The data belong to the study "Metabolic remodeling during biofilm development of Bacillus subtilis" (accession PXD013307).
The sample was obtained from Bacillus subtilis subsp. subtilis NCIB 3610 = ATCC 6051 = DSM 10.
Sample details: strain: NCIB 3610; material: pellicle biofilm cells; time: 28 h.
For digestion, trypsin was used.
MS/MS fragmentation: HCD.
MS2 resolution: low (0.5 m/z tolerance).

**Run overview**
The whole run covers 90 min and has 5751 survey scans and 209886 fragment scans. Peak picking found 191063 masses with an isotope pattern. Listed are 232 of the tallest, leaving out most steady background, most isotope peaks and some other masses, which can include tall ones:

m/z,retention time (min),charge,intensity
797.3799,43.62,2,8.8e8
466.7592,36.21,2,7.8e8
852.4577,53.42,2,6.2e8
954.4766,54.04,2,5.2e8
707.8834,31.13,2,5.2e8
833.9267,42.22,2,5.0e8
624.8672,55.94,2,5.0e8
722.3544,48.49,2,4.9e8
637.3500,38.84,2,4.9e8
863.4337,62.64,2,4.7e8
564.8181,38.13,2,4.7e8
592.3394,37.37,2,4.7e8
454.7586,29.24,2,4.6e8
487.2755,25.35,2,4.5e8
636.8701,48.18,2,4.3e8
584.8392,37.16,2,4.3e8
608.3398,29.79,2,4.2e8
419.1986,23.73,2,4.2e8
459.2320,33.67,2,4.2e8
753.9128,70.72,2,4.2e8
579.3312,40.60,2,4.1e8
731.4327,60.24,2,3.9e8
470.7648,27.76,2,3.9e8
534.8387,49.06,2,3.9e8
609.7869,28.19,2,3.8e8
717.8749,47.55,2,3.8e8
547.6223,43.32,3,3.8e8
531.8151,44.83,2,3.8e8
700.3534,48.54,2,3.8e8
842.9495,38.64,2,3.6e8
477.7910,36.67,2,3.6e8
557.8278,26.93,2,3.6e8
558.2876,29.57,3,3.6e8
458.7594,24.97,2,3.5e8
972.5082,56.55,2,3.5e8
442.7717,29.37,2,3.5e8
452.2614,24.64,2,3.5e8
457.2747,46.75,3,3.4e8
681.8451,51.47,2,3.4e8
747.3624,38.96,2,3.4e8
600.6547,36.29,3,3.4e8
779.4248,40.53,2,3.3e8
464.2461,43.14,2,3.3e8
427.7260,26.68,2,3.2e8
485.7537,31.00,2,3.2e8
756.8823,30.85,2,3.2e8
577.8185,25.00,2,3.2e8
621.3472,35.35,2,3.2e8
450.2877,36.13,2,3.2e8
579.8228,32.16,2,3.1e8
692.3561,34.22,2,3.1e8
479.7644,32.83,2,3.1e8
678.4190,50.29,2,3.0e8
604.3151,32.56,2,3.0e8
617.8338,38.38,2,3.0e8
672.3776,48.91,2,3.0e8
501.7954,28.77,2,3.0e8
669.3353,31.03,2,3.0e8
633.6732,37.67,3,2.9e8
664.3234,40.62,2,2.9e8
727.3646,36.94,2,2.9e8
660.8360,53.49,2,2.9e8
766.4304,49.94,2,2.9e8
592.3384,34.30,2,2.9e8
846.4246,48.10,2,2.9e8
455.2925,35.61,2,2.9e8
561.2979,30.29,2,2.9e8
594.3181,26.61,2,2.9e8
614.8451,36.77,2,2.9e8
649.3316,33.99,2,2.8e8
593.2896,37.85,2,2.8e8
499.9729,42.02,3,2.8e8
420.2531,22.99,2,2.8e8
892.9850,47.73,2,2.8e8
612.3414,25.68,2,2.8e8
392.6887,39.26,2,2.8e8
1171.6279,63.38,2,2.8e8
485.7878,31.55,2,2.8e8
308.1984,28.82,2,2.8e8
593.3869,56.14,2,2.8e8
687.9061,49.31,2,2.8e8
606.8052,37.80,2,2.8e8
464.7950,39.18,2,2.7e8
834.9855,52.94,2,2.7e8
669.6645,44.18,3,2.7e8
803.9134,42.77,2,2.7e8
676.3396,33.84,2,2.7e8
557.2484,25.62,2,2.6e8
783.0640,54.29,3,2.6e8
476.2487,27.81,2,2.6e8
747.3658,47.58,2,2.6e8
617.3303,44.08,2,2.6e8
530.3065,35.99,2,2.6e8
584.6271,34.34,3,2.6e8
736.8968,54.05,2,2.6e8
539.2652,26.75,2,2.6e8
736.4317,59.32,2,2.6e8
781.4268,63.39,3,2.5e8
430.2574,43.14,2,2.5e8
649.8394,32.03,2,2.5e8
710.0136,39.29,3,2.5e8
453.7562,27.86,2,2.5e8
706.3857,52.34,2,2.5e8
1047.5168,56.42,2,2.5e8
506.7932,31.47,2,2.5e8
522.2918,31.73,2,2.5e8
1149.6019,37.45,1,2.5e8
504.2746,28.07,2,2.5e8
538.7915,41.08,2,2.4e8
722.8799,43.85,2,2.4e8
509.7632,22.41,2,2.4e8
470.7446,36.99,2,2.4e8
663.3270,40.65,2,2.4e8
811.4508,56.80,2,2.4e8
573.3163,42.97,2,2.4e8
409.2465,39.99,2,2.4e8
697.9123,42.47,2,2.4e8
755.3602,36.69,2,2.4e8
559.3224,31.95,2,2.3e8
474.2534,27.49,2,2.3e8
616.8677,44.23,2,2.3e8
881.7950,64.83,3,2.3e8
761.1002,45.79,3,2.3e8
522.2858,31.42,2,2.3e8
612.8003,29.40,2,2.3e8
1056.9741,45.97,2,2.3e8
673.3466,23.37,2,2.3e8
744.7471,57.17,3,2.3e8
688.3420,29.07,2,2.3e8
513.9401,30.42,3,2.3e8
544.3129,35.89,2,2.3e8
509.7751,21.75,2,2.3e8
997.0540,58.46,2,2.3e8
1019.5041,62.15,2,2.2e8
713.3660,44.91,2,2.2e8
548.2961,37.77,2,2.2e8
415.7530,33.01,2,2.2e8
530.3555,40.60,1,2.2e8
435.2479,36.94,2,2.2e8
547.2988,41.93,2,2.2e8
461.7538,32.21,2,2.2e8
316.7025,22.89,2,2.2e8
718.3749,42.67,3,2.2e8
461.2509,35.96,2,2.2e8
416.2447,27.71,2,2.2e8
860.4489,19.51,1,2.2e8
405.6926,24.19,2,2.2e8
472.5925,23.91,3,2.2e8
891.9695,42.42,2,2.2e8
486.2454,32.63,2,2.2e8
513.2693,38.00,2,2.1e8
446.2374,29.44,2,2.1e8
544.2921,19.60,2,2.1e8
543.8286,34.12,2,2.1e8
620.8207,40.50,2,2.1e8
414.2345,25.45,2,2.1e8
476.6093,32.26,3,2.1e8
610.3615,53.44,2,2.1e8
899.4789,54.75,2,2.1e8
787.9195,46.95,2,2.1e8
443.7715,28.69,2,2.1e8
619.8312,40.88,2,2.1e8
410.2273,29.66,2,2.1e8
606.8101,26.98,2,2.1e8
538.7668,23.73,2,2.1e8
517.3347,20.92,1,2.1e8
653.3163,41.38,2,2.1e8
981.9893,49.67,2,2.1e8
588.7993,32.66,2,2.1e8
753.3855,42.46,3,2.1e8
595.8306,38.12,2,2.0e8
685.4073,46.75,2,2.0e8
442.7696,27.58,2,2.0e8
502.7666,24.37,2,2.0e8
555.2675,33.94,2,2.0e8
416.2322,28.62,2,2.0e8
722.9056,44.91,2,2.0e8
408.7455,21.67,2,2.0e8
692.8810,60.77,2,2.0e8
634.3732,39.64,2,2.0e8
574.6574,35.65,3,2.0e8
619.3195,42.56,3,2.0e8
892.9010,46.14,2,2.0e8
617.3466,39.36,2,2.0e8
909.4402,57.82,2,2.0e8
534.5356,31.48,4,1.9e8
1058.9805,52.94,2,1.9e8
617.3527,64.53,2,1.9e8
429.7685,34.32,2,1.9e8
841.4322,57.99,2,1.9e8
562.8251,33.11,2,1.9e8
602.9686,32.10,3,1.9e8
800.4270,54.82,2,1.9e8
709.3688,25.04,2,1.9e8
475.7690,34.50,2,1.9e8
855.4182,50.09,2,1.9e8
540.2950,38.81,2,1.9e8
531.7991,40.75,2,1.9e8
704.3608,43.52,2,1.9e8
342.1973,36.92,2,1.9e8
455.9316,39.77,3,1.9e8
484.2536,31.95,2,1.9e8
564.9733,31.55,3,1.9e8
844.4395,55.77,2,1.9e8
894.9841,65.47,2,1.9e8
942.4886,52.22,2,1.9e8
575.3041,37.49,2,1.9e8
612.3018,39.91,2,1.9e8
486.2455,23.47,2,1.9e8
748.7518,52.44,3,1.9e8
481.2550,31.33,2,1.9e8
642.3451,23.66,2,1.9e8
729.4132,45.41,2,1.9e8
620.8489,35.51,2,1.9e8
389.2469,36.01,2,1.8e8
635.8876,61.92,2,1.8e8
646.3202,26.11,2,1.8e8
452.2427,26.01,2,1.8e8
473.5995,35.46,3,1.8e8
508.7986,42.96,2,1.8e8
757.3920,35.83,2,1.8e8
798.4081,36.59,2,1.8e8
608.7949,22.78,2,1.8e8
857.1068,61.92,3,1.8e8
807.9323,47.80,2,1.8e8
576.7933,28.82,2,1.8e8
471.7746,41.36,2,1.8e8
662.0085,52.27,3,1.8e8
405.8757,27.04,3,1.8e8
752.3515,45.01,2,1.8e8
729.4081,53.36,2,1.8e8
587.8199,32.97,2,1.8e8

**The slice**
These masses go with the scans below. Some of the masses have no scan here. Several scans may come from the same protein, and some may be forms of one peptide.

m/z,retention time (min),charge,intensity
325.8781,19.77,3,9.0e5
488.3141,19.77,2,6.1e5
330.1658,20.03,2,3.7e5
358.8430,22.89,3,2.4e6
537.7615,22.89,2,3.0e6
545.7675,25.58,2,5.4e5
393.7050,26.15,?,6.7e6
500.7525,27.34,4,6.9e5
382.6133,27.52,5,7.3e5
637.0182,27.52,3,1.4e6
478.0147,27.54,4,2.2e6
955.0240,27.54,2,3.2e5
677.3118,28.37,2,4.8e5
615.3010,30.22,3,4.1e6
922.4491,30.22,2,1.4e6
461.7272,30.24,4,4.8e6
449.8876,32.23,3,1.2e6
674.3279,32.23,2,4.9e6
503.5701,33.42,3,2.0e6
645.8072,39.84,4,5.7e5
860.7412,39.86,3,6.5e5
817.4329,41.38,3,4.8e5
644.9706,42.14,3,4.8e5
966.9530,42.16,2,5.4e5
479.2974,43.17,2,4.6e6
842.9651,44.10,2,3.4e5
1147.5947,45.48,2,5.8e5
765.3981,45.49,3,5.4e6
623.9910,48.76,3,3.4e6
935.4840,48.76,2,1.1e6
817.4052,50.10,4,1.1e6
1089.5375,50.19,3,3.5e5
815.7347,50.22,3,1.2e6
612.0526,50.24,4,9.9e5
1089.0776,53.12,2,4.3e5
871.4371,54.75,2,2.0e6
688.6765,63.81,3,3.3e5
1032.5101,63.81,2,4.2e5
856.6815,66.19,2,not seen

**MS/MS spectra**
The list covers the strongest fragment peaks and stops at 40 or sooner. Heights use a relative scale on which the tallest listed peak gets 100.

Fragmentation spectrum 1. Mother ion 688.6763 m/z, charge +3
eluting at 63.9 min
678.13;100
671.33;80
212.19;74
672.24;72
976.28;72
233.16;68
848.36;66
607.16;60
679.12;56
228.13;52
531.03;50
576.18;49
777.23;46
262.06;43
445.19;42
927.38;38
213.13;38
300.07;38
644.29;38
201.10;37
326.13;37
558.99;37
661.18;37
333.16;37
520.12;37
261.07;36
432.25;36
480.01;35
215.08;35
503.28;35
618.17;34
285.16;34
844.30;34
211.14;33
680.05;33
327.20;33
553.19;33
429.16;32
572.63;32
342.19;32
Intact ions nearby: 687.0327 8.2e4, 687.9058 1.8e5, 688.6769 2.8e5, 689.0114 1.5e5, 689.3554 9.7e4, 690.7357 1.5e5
What each peak is:
mz,ion
262.06,y2
520.12,y4
607.16,y5
678.13,y6
777.23,y7
848.36,y8
228.13,b2
553.19,b5
844.30,b8
644.29,b12 2+
976.28,y9 or y18 2+
679.12,y6 iso1
Sequence: INPDIFGSMIQAVASEESR (prob. 99%)

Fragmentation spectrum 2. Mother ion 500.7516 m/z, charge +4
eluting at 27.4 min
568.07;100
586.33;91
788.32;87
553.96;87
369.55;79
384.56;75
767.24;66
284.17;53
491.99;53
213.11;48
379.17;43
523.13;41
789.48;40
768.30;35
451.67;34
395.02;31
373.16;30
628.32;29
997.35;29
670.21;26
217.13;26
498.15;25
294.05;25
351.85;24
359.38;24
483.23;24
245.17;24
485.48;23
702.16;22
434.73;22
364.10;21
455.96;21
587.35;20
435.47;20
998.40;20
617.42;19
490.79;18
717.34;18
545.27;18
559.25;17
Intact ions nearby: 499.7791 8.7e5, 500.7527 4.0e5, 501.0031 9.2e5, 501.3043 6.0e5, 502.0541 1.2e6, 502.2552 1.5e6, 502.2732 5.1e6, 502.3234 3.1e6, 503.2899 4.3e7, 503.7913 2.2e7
What each peak is:
mz,ion
294.05,y2
395.02,y3
523.13,y4
670.21,y5
767.24,y6
498.15,b4
434.73,b7 2+
997.35,b8
568.07,b9 2+
617.42,b10 2+
559.25,b9-NH3 2+ or b9-H2O 2+
768.30,y6 iso1
998.40,b8 iso1
Sequence: RFGHQQNEHVPFQTFK (prob. 99%)

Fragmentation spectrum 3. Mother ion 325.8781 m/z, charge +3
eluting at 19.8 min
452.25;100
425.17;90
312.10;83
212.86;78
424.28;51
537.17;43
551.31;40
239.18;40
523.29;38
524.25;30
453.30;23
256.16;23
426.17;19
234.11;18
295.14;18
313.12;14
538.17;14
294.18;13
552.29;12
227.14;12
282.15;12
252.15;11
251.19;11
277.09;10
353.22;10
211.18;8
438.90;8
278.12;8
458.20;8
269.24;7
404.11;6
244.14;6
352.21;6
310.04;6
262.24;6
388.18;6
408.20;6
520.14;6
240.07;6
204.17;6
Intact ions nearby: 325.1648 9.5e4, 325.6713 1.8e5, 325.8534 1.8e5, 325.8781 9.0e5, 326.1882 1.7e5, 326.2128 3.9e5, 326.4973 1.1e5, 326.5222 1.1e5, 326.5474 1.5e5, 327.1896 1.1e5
What each peak is:
mz,ion
312.10,y2
425.17,y3
438.90,y7 2+
256.16,b2
353.22,b3
452.25,b4
227.14,b4 2+
551.31,b5
295.14,y2-NH3
408.20,y3-NH3
426.17,y3 iso1
453.30,b4 iso1
552.29,b5 iso1
Sequence: VRPVVIHR (prob. 99%)

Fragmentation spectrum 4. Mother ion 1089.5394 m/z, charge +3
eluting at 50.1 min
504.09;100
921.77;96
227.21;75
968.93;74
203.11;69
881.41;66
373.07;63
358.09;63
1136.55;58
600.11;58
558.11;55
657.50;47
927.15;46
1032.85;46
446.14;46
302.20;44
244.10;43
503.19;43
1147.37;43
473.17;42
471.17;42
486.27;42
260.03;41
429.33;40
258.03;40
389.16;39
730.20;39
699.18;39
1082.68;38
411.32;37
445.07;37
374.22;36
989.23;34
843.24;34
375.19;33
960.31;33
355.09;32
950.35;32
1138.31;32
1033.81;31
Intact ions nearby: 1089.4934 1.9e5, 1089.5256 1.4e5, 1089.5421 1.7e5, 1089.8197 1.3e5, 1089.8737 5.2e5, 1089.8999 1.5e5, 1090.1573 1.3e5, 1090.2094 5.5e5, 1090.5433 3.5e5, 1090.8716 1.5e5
What each peak is:
mz,ion
375.19,y3
503.19,y4
1136.55,y9
968.93,y17 2+
1032.85,y18 2+
1082.68,y19 2+
1147.37,y20 2+
203.11,b2
260.03,b3
389.16,b4
504.09,b5
730.20,b7
843.24,b8-H2O
Sequence: MAGEDPEMIEVKPGYTVGLLFNKEDQVEK (prob. 99%)

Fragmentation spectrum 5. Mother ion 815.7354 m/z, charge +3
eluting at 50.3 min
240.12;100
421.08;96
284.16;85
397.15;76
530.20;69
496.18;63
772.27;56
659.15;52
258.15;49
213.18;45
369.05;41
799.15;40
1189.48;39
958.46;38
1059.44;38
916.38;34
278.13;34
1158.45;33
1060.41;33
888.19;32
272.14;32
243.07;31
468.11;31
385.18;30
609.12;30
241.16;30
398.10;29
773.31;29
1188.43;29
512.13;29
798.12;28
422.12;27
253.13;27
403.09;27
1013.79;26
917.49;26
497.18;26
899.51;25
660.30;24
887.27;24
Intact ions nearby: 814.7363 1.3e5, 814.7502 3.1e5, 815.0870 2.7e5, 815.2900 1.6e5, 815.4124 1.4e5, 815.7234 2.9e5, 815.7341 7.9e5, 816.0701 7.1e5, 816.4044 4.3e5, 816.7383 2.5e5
What each peak is:
mz,ion
278.13,y2
530.20,y4
659.15,y5
772.27,y6
887.27,y7
1059.44,y9
1188.43,y10
397.15,y10 3+
258.15,b2
421.08,b3
916.38,b8
512.13,y4-H2O
403.09,b3-H2O
958.46,y8 or b17 2+
1158.45,y20 2+ or b10
422.12,b3 iso1
660.30,y5 iso1
773.31,y6 iso1
Sequence: EKYPDALVIEVETADLEHDMK (prob. 99%)

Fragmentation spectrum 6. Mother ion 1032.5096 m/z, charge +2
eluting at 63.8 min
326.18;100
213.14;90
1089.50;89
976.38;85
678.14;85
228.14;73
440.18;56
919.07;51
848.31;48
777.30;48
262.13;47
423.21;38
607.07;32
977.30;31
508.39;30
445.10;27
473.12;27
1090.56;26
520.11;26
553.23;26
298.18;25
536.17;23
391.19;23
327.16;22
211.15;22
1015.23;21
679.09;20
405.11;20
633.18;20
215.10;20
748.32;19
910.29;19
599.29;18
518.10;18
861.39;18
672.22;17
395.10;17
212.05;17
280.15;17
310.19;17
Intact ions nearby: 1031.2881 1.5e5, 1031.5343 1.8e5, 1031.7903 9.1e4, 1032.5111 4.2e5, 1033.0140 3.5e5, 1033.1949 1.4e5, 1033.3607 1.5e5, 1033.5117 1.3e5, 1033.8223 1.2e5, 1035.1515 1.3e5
Same neutral mass as scan 1, at another charge and at about the same time. Recurring here: that scan's b2, b5, y2, y4, y5, y6, y7 and y8.
What each peak is:
mz,ion
262.13,y2
391.19,y3
520.11,y4
607.07,y5
678.14,y6
777.30,y7
848.31,y8
976.38,y9
1089.50,y10
919.07,y17 2+
228.14,b2
440.18,b4
553.23,b5
861.39,y16-H2O 2+
211.15,b2-NH3
423.21,b4-NH3
536.17,b5-NH3
672.22,a6
679.09,y6 iso1
977.30,y9 iso1
1090.56,y10 iso1
Sequence: INPDIFGSMIQAVASEESR (prob. 99%)

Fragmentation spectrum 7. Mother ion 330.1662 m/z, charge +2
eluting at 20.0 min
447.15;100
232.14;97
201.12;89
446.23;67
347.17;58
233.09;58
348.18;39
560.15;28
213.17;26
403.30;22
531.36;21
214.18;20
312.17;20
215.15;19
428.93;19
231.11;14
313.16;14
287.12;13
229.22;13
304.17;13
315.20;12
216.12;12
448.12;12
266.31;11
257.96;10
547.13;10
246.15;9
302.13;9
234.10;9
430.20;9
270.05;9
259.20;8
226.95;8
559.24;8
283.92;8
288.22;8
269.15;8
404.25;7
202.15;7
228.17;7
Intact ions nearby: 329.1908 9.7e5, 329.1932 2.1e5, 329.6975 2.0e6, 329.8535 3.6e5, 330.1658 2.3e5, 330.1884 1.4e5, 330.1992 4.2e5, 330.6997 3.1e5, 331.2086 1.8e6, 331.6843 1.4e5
What each peak is: none made
Sequence: no confident match

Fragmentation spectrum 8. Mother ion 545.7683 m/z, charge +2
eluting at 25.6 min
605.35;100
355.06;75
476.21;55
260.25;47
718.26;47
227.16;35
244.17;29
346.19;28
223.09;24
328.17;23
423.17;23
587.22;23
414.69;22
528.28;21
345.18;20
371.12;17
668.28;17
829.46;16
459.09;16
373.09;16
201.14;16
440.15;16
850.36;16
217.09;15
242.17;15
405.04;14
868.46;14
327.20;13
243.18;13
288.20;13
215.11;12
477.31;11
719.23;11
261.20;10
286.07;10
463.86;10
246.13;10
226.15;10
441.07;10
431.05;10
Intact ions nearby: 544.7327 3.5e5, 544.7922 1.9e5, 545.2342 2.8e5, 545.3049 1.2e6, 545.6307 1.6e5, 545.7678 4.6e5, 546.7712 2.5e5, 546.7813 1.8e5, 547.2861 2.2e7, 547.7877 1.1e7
What each peak is:
mz,ion
260.25,y2
476.21,y4
605.35,y5
718.26,y6
373.09,b3
242.17,y2-H2O
371.12,y3-H2O
227.16,b2-H2O
355.06,b3-H2O
217.09,a2
345.18,a3
587.22,y5-H2O or a5
477.31,y4 iso1
719.23,y6 iso1
Sequence: EDQIESEIK (prob. 98%)

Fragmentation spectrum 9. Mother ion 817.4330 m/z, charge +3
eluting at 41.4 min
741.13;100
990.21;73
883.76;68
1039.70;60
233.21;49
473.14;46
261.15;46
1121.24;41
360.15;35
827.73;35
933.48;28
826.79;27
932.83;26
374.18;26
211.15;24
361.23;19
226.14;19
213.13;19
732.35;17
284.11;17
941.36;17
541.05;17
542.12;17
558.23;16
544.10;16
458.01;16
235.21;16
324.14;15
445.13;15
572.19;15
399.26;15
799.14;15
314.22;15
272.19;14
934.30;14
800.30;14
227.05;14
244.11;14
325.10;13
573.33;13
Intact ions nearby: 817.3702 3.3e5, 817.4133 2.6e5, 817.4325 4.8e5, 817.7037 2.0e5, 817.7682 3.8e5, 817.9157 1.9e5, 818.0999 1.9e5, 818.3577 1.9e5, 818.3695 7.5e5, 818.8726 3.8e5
What each peak is:
mz,ion
544.10,y4
741.13,y12 2+
826.79,y14 2+
883.76,y15 2+
932.83,y16 2+
211.15,b2
374.18,b3
473.14,b4
314.22,y2-NH3
445.13,a4
558.23,a5
Sequence: IPYVLVLGDHEEQENAVNVRR (prob. 90%)

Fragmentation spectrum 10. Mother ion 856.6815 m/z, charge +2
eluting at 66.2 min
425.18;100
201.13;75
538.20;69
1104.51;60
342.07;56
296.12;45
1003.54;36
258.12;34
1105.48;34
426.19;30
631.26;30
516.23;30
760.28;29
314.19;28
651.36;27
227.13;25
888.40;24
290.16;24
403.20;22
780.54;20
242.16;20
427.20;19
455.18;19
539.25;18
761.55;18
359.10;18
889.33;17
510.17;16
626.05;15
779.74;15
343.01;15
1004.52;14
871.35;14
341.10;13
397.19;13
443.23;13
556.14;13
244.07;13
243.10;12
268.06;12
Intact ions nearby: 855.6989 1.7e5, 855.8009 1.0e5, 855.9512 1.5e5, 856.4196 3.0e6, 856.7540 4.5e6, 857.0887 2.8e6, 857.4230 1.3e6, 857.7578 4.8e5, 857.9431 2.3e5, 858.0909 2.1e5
What each peak is: none made
Sequence: none found

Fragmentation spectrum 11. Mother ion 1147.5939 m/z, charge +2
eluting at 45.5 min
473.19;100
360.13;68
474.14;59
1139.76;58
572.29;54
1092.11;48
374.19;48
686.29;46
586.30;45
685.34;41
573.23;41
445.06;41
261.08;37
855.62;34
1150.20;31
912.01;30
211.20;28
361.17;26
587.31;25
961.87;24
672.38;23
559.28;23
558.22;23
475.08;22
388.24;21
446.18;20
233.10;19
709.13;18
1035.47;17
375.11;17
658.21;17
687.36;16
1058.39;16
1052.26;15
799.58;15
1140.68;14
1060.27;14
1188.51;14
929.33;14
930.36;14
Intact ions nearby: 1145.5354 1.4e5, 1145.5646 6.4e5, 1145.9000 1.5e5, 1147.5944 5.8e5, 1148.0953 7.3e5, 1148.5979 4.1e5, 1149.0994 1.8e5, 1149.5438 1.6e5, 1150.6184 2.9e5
Relative to scan 9, this peptide measures about 156.10 Da lighter. Shared peaks include scan 9's b2, b3 and b4. Shifted by that mass: that scan's y4 to 388.24 (y3 here).
What each peak is:
mz,ion
388.24,y3
558.22,y5
672.38,y6
929.33,y8
1058.39,y9
211.20,b2
374.19,b3
473.19,b4
586.30,b5
685.34,b6
855.62,b8
375.11,b3 iso1
Sequence: IPYVLVLGDHEEQENAVNVR (prob. 99%)

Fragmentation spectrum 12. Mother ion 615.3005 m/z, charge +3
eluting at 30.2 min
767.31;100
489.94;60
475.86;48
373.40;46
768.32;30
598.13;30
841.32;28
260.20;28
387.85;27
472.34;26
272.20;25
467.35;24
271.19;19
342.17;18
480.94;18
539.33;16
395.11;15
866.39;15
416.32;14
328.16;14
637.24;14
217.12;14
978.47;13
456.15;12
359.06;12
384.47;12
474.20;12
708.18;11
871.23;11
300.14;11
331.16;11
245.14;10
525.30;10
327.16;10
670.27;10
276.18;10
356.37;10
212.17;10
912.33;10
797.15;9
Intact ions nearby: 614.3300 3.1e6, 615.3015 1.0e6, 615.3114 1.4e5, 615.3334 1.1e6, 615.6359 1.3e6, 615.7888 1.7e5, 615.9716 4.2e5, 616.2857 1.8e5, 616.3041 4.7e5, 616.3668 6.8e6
Against scan 2, the neutral mass is about 156.10 Da lighter. Recurring here: that scan's y3, y5 and y6. Moved by the same mass, divided by the ion's charge: scan 2's b4 to 342.17 (b3 here), b8 to 841.32 (b7 here), b9 2+ to 489.94 (b8 2+ here), b10 2+ to 539.33 (b9 2+ here).
What each peak is:
mz,ion
395.11,y3
670.27,y5
767.31,y6
866.39,y7
416.32,y10 3+
342.17,b3
598.13,b5
841.32,b7
978.47,b8
489.94,b8 2+
539.33,b9 2+
768.32,y6 iso1
Sequence: FGHQQNEHVPFQTFK (prob. 99%)

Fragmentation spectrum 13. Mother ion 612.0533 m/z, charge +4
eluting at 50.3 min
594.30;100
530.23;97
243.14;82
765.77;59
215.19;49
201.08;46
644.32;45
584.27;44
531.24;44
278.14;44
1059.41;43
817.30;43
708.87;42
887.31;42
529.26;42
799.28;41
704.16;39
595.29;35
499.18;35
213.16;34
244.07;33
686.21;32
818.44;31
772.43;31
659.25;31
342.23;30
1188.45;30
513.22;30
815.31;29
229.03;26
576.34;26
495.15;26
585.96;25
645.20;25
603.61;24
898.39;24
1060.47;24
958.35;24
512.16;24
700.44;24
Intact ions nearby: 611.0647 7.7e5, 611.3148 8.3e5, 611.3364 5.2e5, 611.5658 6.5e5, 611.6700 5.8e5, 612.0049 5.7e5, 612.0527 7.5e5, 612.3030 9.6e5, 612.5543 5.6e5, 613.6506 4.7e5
The same neutral mass as scan 5, in a different charge state and at about the same time. The peaks in common include that scan's y2, y4, y5, y6, y7, y9 and y10.
What each peak is:
mz,ion
278.14,y2
530.23,y4
659.25,y5
772.43,y6
887.31,y7
958.35,y8
1059.41,y9
1188.45,y10
644.32,y11 2+
708.87,y12 2+
765.77,y13 2+
815.31,y14 2+
704.16,b6
817.30,b7
512.16,y4-H2O
513.22,y4-NH3
585.96,y10-H2O 2+
531.24,y4 iso1
1060.47,y9 iso1
Sequence: EKYPDALVIEVETADLEHDMK (prob. 99%)

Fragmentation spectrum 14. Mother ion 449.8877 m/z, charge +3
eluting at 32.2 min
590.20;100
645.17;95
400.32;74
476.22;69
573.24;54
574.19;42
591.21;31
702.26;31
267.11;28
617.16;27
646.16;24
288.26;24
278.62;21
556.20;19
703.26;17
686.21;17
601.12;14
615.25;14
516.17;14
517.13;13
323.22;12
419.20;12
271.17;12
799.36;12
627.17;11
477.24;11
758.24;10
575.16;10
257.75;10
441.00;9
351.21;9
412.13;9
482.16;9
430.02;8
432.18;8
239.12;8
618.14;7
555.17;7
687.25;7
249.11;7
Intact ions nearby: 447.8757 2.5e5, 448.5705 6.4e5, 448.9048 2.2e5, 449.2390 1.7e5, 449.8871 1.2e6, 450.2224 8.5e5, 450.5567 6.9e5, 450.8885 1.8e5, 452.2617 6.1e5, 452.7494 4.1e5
What each peak is:
mz,ion
288.26,y2
419.20,y3
476.22,y4
590.20,y5
267.11,b2
430.02,b3
645.17,b6
323.22,b6 2+
758.24,b7
271.17,y2-NH3
573.24,y5-NH3
249.11,b2-H2O
412.13,b3-H2O
556.20,b5-H2O
627.17,b6-H2O
239.12,a2
477.24,y4 iso1
591.21,y5 iso1
646.16,b6 iso1
Sequence: HEYSGALNGMLR (prob. 99%)

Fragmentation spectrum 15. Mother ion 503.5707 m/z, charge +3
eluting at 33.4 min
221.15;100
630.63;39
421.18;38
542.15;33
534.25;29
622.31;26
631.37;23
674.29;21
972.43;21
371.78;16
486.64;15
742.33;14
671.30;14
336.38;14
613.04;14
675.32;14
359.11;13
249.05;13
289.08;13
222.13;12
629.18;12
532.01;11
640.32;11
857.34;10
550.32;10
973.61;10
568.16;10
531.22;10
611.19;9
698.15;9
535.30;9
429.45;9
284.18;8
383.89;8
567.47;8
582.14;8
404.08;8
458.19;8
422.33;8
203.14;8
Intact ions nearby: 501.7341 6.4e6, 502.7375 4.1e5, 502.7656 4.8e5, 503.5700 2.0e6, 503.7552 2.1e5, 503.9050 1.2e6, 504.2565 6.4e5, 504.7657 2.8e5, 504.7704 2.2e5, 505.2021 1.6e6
What each peak is:
mz,ion
421.18,y3
534.25,y4
671.30,y5
336.38,y5 2+
742.33,y6
371.78,y6 2+
857.34,y7
429.45,y7 2+
972.43,y8
486.64,y8 2+
630.63,y10 2+
249.05,b2
404.08,y3-NH3
221.15,a2
542.15,y9-H2O 2+ or y9-NH3 2+
422.33,y3 iso1
535.30,y4 iso1
973.61,y8 iso1
Sequence: TFC[+57.0215]QDDAHIFVR (prob. 99%)

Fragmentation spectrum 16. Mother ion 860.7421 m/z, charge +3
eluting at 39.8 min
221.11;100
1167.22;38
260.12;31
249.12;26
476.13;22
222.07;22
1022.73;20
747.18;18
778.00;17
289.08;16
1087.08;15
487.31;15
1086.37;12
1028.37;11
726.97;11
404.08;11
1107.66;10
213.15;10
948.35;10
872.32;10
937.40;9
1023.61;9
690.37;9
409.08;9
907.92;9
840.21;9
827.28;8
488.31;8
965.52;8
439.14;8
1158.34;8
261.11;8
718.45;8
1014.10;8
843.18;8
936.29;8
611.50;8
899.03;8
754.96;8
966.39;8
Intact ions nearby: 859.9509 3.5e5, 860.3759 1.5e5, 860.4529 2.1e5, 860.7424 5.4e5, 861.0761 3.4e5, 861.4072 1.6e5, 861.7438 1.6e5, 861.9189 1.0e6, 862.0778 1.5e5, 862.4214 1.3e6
Relative to scan 15, this peptide measures about 1071.51 Da heavier. Shared peaks include scan 15's b2. Shifted by that mass, divided by the ion's charge: scan 15's y5 2+ to 872.32 (y14 2+ here), y6 2+ to 907.92 (y15 2+ here), y8 2+ to 1022.73 (y17 2+ here).
What each peak is:
mz,ion
260.12,y2
476.13,y4
718.45,y6
747.18,y12 2+
872.32,y14 2+
907.92,y15 2+
1022.73,y17 2+
1086.37,y18 2+
778.00,y19 3+
827.28,y20 3+
249.12,b2
409.08,b3
221.11,a2
Sequence: TFC[+57.0215]QDDAHIFVREDQIESEIK (prob. 99%)

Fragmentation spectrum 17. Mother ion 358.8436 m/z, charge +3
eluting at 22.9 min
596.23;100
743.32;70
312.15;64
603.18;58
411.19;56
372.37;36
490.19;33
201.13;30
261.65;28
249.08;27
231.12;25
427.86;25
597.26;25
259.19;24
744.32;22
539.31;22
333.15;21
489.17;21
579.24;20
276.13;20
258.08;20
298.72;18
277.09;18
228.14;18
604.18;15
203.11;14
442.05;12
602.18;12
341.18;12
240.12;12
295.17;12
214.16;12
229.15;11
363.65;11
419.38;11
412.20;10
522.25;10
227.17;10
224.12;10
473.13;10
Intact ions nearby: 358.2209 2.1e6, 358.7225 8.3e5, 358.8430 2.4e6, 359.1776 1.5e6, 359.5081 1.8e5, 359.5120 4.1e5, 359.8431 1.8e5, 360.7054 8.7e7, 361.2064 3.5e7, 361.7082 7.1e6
What each peak is:
mz,ion
312.15,y2
411.19,y3
539.31,y4
596.23,y5
298.72,y5 2+
743.32,y6
372.37,y6 2+
203.11,b2
240.12,b4 2+
522.25,y4-NH3
579.24,y5-NH3
231.12,b4-H2O 2+
412.20,y3 iso1
597.26,y5 iso1
744.32,y6 iso1
Sequence: MAEFGQVHR (prob. 99%)

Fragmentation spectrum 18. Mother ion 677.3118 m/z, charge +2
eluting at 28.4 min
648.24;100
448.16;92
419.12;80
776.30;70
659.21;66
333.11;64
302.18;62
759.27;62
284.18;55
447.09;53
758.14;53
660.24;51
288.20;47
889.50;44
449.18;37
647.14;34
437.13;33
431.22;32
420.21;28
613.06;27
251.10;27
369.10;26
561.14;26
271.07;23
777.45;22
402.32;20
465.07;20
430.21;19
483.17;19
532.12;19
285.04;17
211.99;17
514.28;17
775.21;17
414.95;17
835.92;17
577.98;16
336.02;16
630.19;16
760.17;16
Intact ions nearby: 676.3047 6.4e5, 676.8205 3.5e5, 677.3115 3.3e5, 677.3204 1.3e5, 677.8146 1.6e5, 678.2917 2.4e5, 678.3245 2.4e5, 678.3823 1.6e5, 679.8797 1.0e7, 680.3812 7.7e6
What each peak is:
mz,ion
333.11,y3
448.16,y4
561.14,y5
648.24,y6
776.30,y7
889.50,y8
302.18,b3
465.07,b4
430.21,y4-H2O
630.19,y6-H2O
447.09,b4-H2O
775.21,b7-H2O
437.13,a4
449.18,y4 iso1
777.45,y7 iso1
Sequence: EGDYIQSIN[+0.9840]GEK (prob. 99%)

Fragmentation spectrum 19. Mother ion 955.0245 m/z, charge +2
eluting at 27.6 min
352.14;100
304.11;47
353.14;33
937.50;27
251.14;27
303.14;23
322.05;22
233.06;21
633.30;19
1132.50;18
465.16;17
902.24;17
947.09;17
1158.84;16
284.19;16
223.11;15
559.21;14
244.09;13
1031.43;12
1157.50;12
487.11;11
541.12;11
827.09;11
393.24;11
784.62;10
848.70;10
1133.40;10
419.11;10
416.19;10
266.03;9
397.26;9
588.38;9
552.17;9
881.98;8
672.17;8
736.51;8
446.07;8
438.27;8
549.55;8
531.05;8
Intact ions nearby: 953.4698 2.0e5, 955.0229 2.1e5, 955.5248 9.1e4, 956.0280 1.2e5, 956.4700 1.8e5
What each peak is:
mz,ion
531.05,y9 2+
1157.50,y10
352.14,b3
465.16,b4
552.17,b5
881.98,b16 2+
1031.43,b10-H2O
633.30,y5 or b6-H2O
353.14,b3 iso1
Sequence: TLHISVTPEAVKDENKK (prob. 90%)

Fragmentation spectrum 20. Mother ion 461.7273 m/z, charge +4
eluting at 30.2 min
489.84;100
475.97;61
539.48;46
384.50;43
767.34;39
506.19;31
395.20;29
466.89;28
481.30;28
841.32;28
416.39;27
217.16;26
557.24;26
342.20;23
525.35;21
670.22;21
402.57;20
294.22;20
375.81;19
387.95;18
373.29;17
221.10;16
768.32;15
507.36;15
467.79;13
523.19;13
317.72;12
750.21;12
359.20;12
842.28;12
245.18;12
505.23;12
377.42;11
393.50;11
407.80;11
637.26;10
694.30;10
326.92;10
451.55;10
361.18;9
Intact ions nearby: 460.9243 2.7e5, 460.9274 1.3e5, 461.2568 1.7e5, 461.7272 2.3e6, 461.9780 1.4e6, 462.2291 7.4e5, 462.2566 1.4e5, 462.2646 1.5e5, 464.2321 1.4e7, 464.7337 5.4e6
The same neutral mass as scan 12, in a different charge state and at about the same time. The peaks in common include scan 12's b3, b7, b8 2+, b9 2+, y3, y5, y6 and y10 3+.
What each peak is:
mz,ion
294.22,y2
395.20,y3
523.19,y4
670.22,y5
767.34,y6
384.50,y6 2+
416.39,y10 3+
342.20,b3
841.32,b7
489.84,b8 2+
539.48,b9 2+
505.23,y4-H2O
506.19,y4-NH3
694.30,b6-H2O
768.32,y6 iso1
842.28,b7 iso1
Sequence: FGHQQNEHVPFQTFK (prob. 99%)

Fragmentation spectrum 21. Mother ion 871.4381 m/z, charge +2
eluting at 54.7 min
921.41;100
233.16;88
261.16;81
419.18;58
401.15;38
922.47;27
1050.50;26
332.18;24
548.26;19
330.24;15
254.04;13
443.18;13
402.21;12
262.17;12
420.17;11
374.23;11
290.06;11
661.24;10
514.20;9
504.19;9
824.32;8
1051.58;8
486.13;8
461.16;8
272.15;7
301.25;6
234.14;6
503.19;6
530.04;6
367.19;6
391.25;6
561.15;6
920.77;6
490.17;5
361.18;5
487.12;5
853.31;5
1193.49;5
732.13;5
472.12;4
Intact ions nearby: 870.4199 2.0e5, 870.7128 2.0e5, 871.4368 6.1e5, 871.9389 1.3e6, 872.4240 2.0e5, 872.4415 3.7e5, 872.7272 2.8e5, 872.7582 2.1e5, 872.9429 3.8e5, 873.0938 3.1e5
What each peak is:
mz,ion
548.26,y4
661.24,y5
824.32,y6
921.41,y7
461.16,y7 2+
1050.50,y8
261.16,b2
332.18,b3
1193.49,y9-NH3
514.20,b5-H2O
233.16,a2
391.25,a4
504.19,a5
401.15,b4-H2O or y3-H2O
419.18,y3 or b4
922.47,y7 iso1
1051.58,y8 iso1
Sequence: FLASIC[+57.0215]EPYLEPFR (prob. 99%)

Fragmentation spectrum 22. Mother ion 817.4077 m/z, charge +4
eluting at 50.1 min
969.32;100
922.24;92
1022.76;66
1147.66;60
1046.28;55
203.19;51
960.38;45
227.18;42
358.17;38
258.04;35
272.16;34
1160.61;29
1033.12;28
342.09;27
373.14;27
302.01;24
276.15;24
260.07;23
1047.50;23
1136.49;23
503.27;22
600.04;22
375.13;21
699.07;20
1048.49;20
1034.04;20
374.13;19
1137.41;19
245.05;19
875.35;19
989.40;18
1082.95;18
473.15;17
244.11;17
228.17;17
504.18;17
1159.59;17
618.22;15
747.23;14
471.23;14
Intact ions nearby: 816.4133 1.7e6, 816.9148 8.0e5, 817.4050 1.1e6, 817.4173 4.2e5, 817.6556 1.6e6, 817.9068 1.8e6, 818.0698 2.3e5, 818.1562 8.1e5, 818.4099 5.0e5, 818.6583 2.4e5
The same neutral mass as scan 4, at another charge and at about the same time. The peaks in common include that scan's b2, b3, y3, y4, y9, y17 2+, y18 2+ and y19 2+.
What each peak is:
mz,ion
276.15,y2
375.13,y3
503.27,y4
618.22,y5
747.23,y6
989.40,y8
1136.49,y9
969.32,y17 2+
1033.12,y18 2+
1082.95,y19 2+
960.38,y25 3+
1046.28,y28 3+
203.19,b2
260.07,b3
358.17,y3-NH3
875.35,y7 or b16 2+
922.24,b25 3+ or y24 3+
1137.41,y9 iso1
Sequence: MAGEDPEMIEVKPGYTVGLLFNKEDQVEK (prob. 99%)

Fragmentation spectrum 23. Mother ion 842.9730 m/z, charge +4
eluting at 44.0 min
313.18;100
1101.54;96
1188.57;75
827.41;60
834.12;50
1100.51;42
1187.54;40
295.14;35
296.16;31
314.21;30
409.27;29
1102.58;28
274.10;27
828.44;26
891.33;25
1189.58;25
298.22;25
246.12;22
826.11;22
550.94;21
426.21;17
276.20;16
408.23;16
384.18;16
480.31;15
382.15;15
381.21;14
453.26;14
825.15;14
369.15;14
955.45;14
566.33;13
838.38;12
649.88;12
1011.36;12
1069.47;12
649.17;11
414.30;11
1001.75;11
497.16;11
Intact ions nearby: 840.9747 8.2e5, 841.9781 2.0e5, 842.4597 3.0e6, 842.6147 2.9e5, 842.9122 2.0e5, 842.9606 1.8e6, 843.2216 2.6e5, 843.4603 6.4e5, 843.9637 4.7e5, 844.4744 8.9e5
What each peak is: none made
Sequence: unknown

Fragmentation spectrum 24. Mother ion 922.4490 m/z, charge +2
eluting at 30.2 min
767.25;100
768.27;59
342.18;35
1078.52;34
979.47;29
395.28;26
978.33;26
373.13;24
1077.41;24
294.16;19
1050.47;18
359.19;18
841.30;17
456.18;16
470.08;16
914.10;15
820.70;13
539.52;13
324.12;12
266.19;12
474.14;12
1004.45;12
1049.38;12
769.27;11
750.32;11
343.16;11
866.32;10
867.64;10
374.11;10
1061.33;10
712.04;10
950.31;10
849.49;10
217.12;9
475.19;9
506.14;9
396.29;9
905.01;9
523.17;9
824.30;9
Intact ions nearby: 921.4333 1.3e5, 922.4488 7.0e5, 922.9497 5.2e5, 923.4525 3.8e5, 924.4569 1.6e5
Same neutral mass as scan 20, at another charge and at about the same time. Recurring here: scan 20's b3, b7, y2, y3, y4 and y6.
What each peak is:
mz,ion
294.16,y2
395.28,y3
523.17,y4
767.25,y6
866.32,y7
342.18,b3
470.08,b4
712.04,b6
841.30,b7
978.33,b8
1077.41,b9
506.14,y4-NH3
750.32,y6-NH3
324.12,b3-H2O
824.30,b7-NH3
396.29,y3 iso1
768.27,y6 iso1
Sequence: FGHQQNEHVPFQTFK (prob. 99%)

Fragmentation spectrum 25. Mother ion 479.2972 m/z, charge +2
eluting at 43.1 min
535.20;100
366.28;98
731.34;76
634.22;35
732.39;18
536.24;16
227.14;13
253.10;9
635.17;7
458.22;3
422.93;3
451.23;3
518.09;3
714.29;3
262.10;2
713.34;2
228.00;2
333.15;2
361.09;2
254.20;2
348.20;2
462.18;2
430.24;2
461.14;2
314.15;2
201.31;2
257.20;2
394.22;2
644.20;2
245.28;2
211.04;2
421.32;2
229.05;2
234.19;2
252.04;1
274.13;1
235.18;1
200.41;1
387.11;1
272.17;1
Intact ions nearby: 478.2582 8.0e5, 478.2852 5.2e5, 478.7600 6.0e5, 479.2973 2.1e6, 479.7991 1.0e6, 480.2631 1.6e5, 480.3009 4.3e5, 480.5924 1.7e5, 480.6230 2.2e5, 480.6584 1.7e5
What each peak is:
mz,ion
535.20,y5
634.22,y6
731.34,y7
366.28,y7 2+
227.14,b2
518.09,y5-NH3
713.34,y7-H2O
714.29,y7-NH3
536.24,y5 iso1
635.17,y6 iso1
732.39,y7 iso1
Sequence: LLPVGGFVR (prob. 99%)

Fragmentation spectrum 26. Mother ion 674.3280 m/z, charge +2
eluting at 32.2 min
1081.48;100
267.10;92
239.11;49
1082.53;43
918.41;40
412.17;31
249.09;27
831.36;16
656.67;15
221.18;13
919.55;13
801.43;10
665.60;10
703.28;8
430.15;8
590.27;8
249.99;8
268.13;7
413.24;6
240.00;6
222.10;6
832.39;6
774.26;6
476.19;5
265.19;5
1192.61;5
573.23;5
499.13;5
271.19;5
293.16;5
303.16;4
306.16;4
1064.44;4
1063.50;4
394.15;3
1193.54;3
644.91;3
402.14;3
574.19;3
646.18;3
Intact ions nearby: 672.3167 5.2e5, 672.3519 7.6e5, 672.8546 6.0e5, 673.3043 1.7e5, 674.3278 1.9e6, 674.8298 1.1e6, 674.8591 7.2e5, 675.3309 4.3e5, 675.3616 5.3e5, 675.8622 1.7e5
Same neutral mass as scan 14, at another charge and at about the same time. Shared peaks include scan 14's b2, b3, y4 and y5.
What each peak is:
mz,ion
476.19,y4
590.27,y5
703.28,y6
774.26,y7
831.36,y8
918.41,y9
1081.48,y10
267.10,b2
430.15,b3
574.19,b5
271.19,y2-NH3
573.23,y5-NH3
1063.50,y10-H2O
1064.44,y10-NH3
1192.61,y11-H2O
249.09,b2-H2O
412.17,b3-H2O
499.13,b4-H2O
239.11,a2
413.24,b3-H2O iso1
832.39,y8 iso1
919.55,y9 iso1
1082.53,y10 iso1
Sequence: HEYSGALNGMLR (prob. 99%)

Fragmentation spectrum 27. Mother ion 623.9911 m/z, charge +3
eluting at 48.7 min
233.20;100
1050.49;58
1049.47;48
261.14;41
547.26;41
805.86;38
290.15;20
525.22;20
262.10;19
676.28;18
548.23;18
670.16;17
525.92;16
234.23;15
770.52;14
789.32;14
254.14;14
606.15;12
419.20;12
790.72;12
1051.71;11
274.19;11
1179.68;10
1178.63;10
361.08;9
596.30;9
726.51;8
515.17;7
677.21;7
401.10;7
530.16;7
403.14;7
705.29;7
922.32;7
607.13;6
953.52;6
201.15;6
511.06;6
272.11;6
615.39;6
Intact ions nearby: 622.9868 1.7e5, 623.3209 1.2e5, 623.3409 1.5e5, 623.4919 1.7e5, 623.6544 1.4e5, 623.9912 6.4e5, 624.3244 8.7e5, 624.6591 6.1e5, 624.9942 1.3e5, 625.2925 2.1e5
Against scan 21, the neutral mass is about 128.09 Da heavier. The peaks in common include scan 21's b2. Shifted by that mass, divided by the ion's charge: that scan's y4 to 676.28 (y5 here), y5 to 789.32 (y6 here), y7 to 1049.47 (y8 here), y7 2+ to 525.22 (y8 2+ here), y8 to 1178.63 (y9 here).
What each peak is:
mz,ion
547.26,y4
274.19,y4 2+
676.28,y5
789.32,y6
1049.47,y8
525.22,y8 2+
1178.63,y9
670.16,y10 2+
726.51,y11 2+
805.86,y13 2+
261.14,b2
419.20,b4
530.16,y4-NH3
401.10,b4-H2O
233.20,a2
548.23,y4 iso1
677.21,y5 iso1
Sequence: FLASIC[+57.0215]EPYLEPFRK (prob. 99%)

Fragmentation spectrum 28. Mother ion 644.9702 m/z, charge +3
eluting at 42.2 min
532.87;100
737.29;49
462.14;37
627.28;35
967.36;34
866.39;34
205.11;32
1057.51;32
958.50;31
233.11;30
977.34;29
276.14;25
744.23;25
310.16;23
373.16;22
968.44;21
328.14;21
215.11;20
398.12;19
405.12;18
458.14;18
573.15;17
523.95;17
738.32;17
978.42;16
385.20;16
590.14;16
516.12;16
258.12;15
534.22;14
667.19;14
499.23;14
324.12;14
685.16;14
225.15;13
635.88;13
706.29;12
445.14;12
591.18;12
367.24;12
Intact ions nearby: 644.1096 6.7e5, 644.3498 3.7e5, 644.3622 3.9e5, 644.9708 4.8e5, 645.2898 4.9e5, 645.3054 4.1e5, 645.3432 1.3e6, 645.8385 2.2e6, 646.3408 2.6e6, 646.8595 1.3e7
What each peak is:
mz,ion
276.14,y2
373.16,y3
225.15,b2
685.16,b6
258.12,y2-H2O
667.19,b6-H2O
706.29,b12-H2O 2+
Sequence: SHQC[+57.0215]ATIQLDFQMPEK (prob. 90%)

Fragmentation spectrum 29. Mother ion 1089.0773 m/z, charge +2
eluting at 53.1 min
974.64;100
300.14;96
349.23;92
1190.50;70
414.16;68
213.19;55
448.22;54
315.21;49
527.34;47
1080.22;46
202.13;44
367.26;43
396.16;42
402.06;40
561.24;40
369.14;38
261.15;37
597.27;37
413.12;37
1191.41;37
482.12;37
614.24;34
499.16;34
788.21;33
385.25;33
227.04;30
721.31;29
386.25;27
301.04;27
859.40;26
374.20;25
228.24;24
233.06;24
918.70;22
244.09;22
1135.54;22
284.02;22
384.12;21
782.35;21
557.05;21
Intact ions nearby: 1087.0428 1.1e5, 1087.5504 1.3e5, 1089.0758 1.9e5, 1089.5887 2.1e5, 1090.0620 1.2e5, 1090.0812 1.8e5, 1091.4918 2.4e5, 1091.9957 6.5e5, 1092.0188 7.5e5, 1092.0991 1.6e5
What each peak is:
mz,ion
349.23,y3
448.22,y4
561.24,y5
788.21,y7
974.64,y9
1190.50,y11
782.35,y14 2+
213.19,b2
300.14,b3
414.16,b4
527.34,b5
614.24,b6
244.09,y2-H2O
396.16,b4-H2O
597.27,b6-NH3
1080.22,parent-H2O 2+
1191.41,y11 iso1
Sequence: LVSNISPYLTDGENILVSSR (prob. 99%)

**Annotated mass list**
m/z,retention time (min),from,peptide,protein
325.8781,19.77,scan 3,VRPVVIHR,thrZ
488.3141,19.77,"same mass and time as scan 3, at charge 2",VRPVVIHR,thrZ
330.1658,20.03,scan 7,unknown,-
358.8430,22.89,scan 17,MAEFGQVHR,thrZ
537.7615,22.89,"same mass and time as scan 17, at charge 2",MAEFGQVHR,thrZ
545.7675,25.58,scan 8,EDQIESEIK,thrZ
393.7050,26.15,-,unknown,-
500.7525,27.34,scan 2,RFGHQQNEHVPFQTFK,thrZ
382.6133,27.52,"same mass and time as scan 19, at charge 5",TLHISVTPEAVKDENKK,rasP
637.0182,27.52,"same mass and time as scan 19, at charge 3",TLHISVTPEAVKDENKK,rasP
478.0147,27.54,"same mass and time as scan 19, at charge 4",TLHISVTPEAVKDENKK,rasP
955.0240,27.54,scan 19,TLHISVTPEAVKDENKK,rasP
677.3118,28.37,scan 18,EGDYIQSIN[+0.9840]GEK,rasP
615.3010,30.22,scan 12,FGHQQNEHVPFQTFK,thrZ
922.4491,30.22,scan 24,FGHQQNEHVPFQTFK,thrZ
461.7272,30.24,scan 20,FGHQQNEHVPFQTFK,thrZ
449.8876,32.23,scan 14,HEYSGALNGMLR,thrZ
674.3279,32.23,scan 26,HEYSGALNGMLR,thrZ
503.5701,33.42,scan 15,TFC[+57.0215]QDDAHIFVR,thrZ
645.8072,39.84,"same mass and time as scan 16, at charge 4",TFC[+57.0215]QDDAHIFVREDQIESEIK,thrZ
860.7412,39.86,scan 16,TFC[+57.0215]QDDAHIFVREDQIESEIK,thrZ
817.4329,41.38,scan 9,IPYVLVLGDHEEQENAVNVRR,thrZ
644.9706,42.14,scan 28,SHQC[+57.0215]ATIQLDFQMPEK,thrZ
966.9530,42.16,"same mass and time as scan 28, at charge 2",SHQC[+57.0215]ATIQLDFQMPEK,thrZ
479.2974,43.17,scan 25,LLPVGGFVR,rasP
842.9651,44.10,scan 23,unknown,-
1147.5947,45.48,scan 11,IPYVLVLGDHEEQENAVNVR,thrZ
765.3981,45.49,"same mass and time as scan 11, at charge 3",IPYVLVLGDHEEQENAVNVR,thrZ
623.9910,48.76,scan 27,FLASIC[+57.0215]EPYLEPFRK,ylmG
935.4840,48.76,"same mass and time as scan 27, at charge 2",FLASIC[+57.0215]EPYLEPFRK,ylmG
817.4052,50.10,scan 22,MAGEDPEMIEVKPGYTVGLLFNKEDQVEK,rasP
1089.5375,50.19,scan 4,MAGEDPEMIEVKPGYTVGLLFNKEDQVEK,rasP
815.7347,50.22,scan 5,EKYPDALVIEVETADLEHDMK,rasP
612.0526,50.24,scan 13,EKYPDALVIEVETADLEHDMK,rasP
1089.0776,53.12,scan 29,LVSNISPYLTDGENILVSSR,dnmA
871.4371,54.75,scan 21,FLASIC[+57.0215]EPYLEPFR,ylmG
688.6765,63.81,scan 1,INPDIFGSMIQAVASEESR,dnmA
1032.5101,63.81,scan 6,INPDIFGSMIQAVASEESR,dnmA
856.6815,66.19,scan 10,unknown,-

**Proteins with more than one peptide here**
- Scans 1, 6 and 29: 2 peptides of DNA methyltransferase A (dnmA, O31504). These scans cover residues 271-289 and 586-605 of its 879 residues.
- Scans 2, 3, 8, 9, 11, 12, 14, 15, 16, 17, 20, 24, 26 and 28: 11 peptides of Threonine--tRNA ligase 2 (thrZ, P18256). These scans cover residues 357-377, 380-400, 478-493, 506-513 and 591-626 of its 638 residues.
- Scans 4, 5, 13, 18, 19, 22 and 25: 5 peptides of Regulator of sigma-W protease RasP (rasP, O31754). These scans cover residues 60-97, 104-124, 222-233 and 262-278 of its 422 residues.
- Scans 21 and 27: 2 peptides of Uncharacterized membrane protein YlmG (ylmG, O31729). These scans cover residues 41-55 of its 90 residues.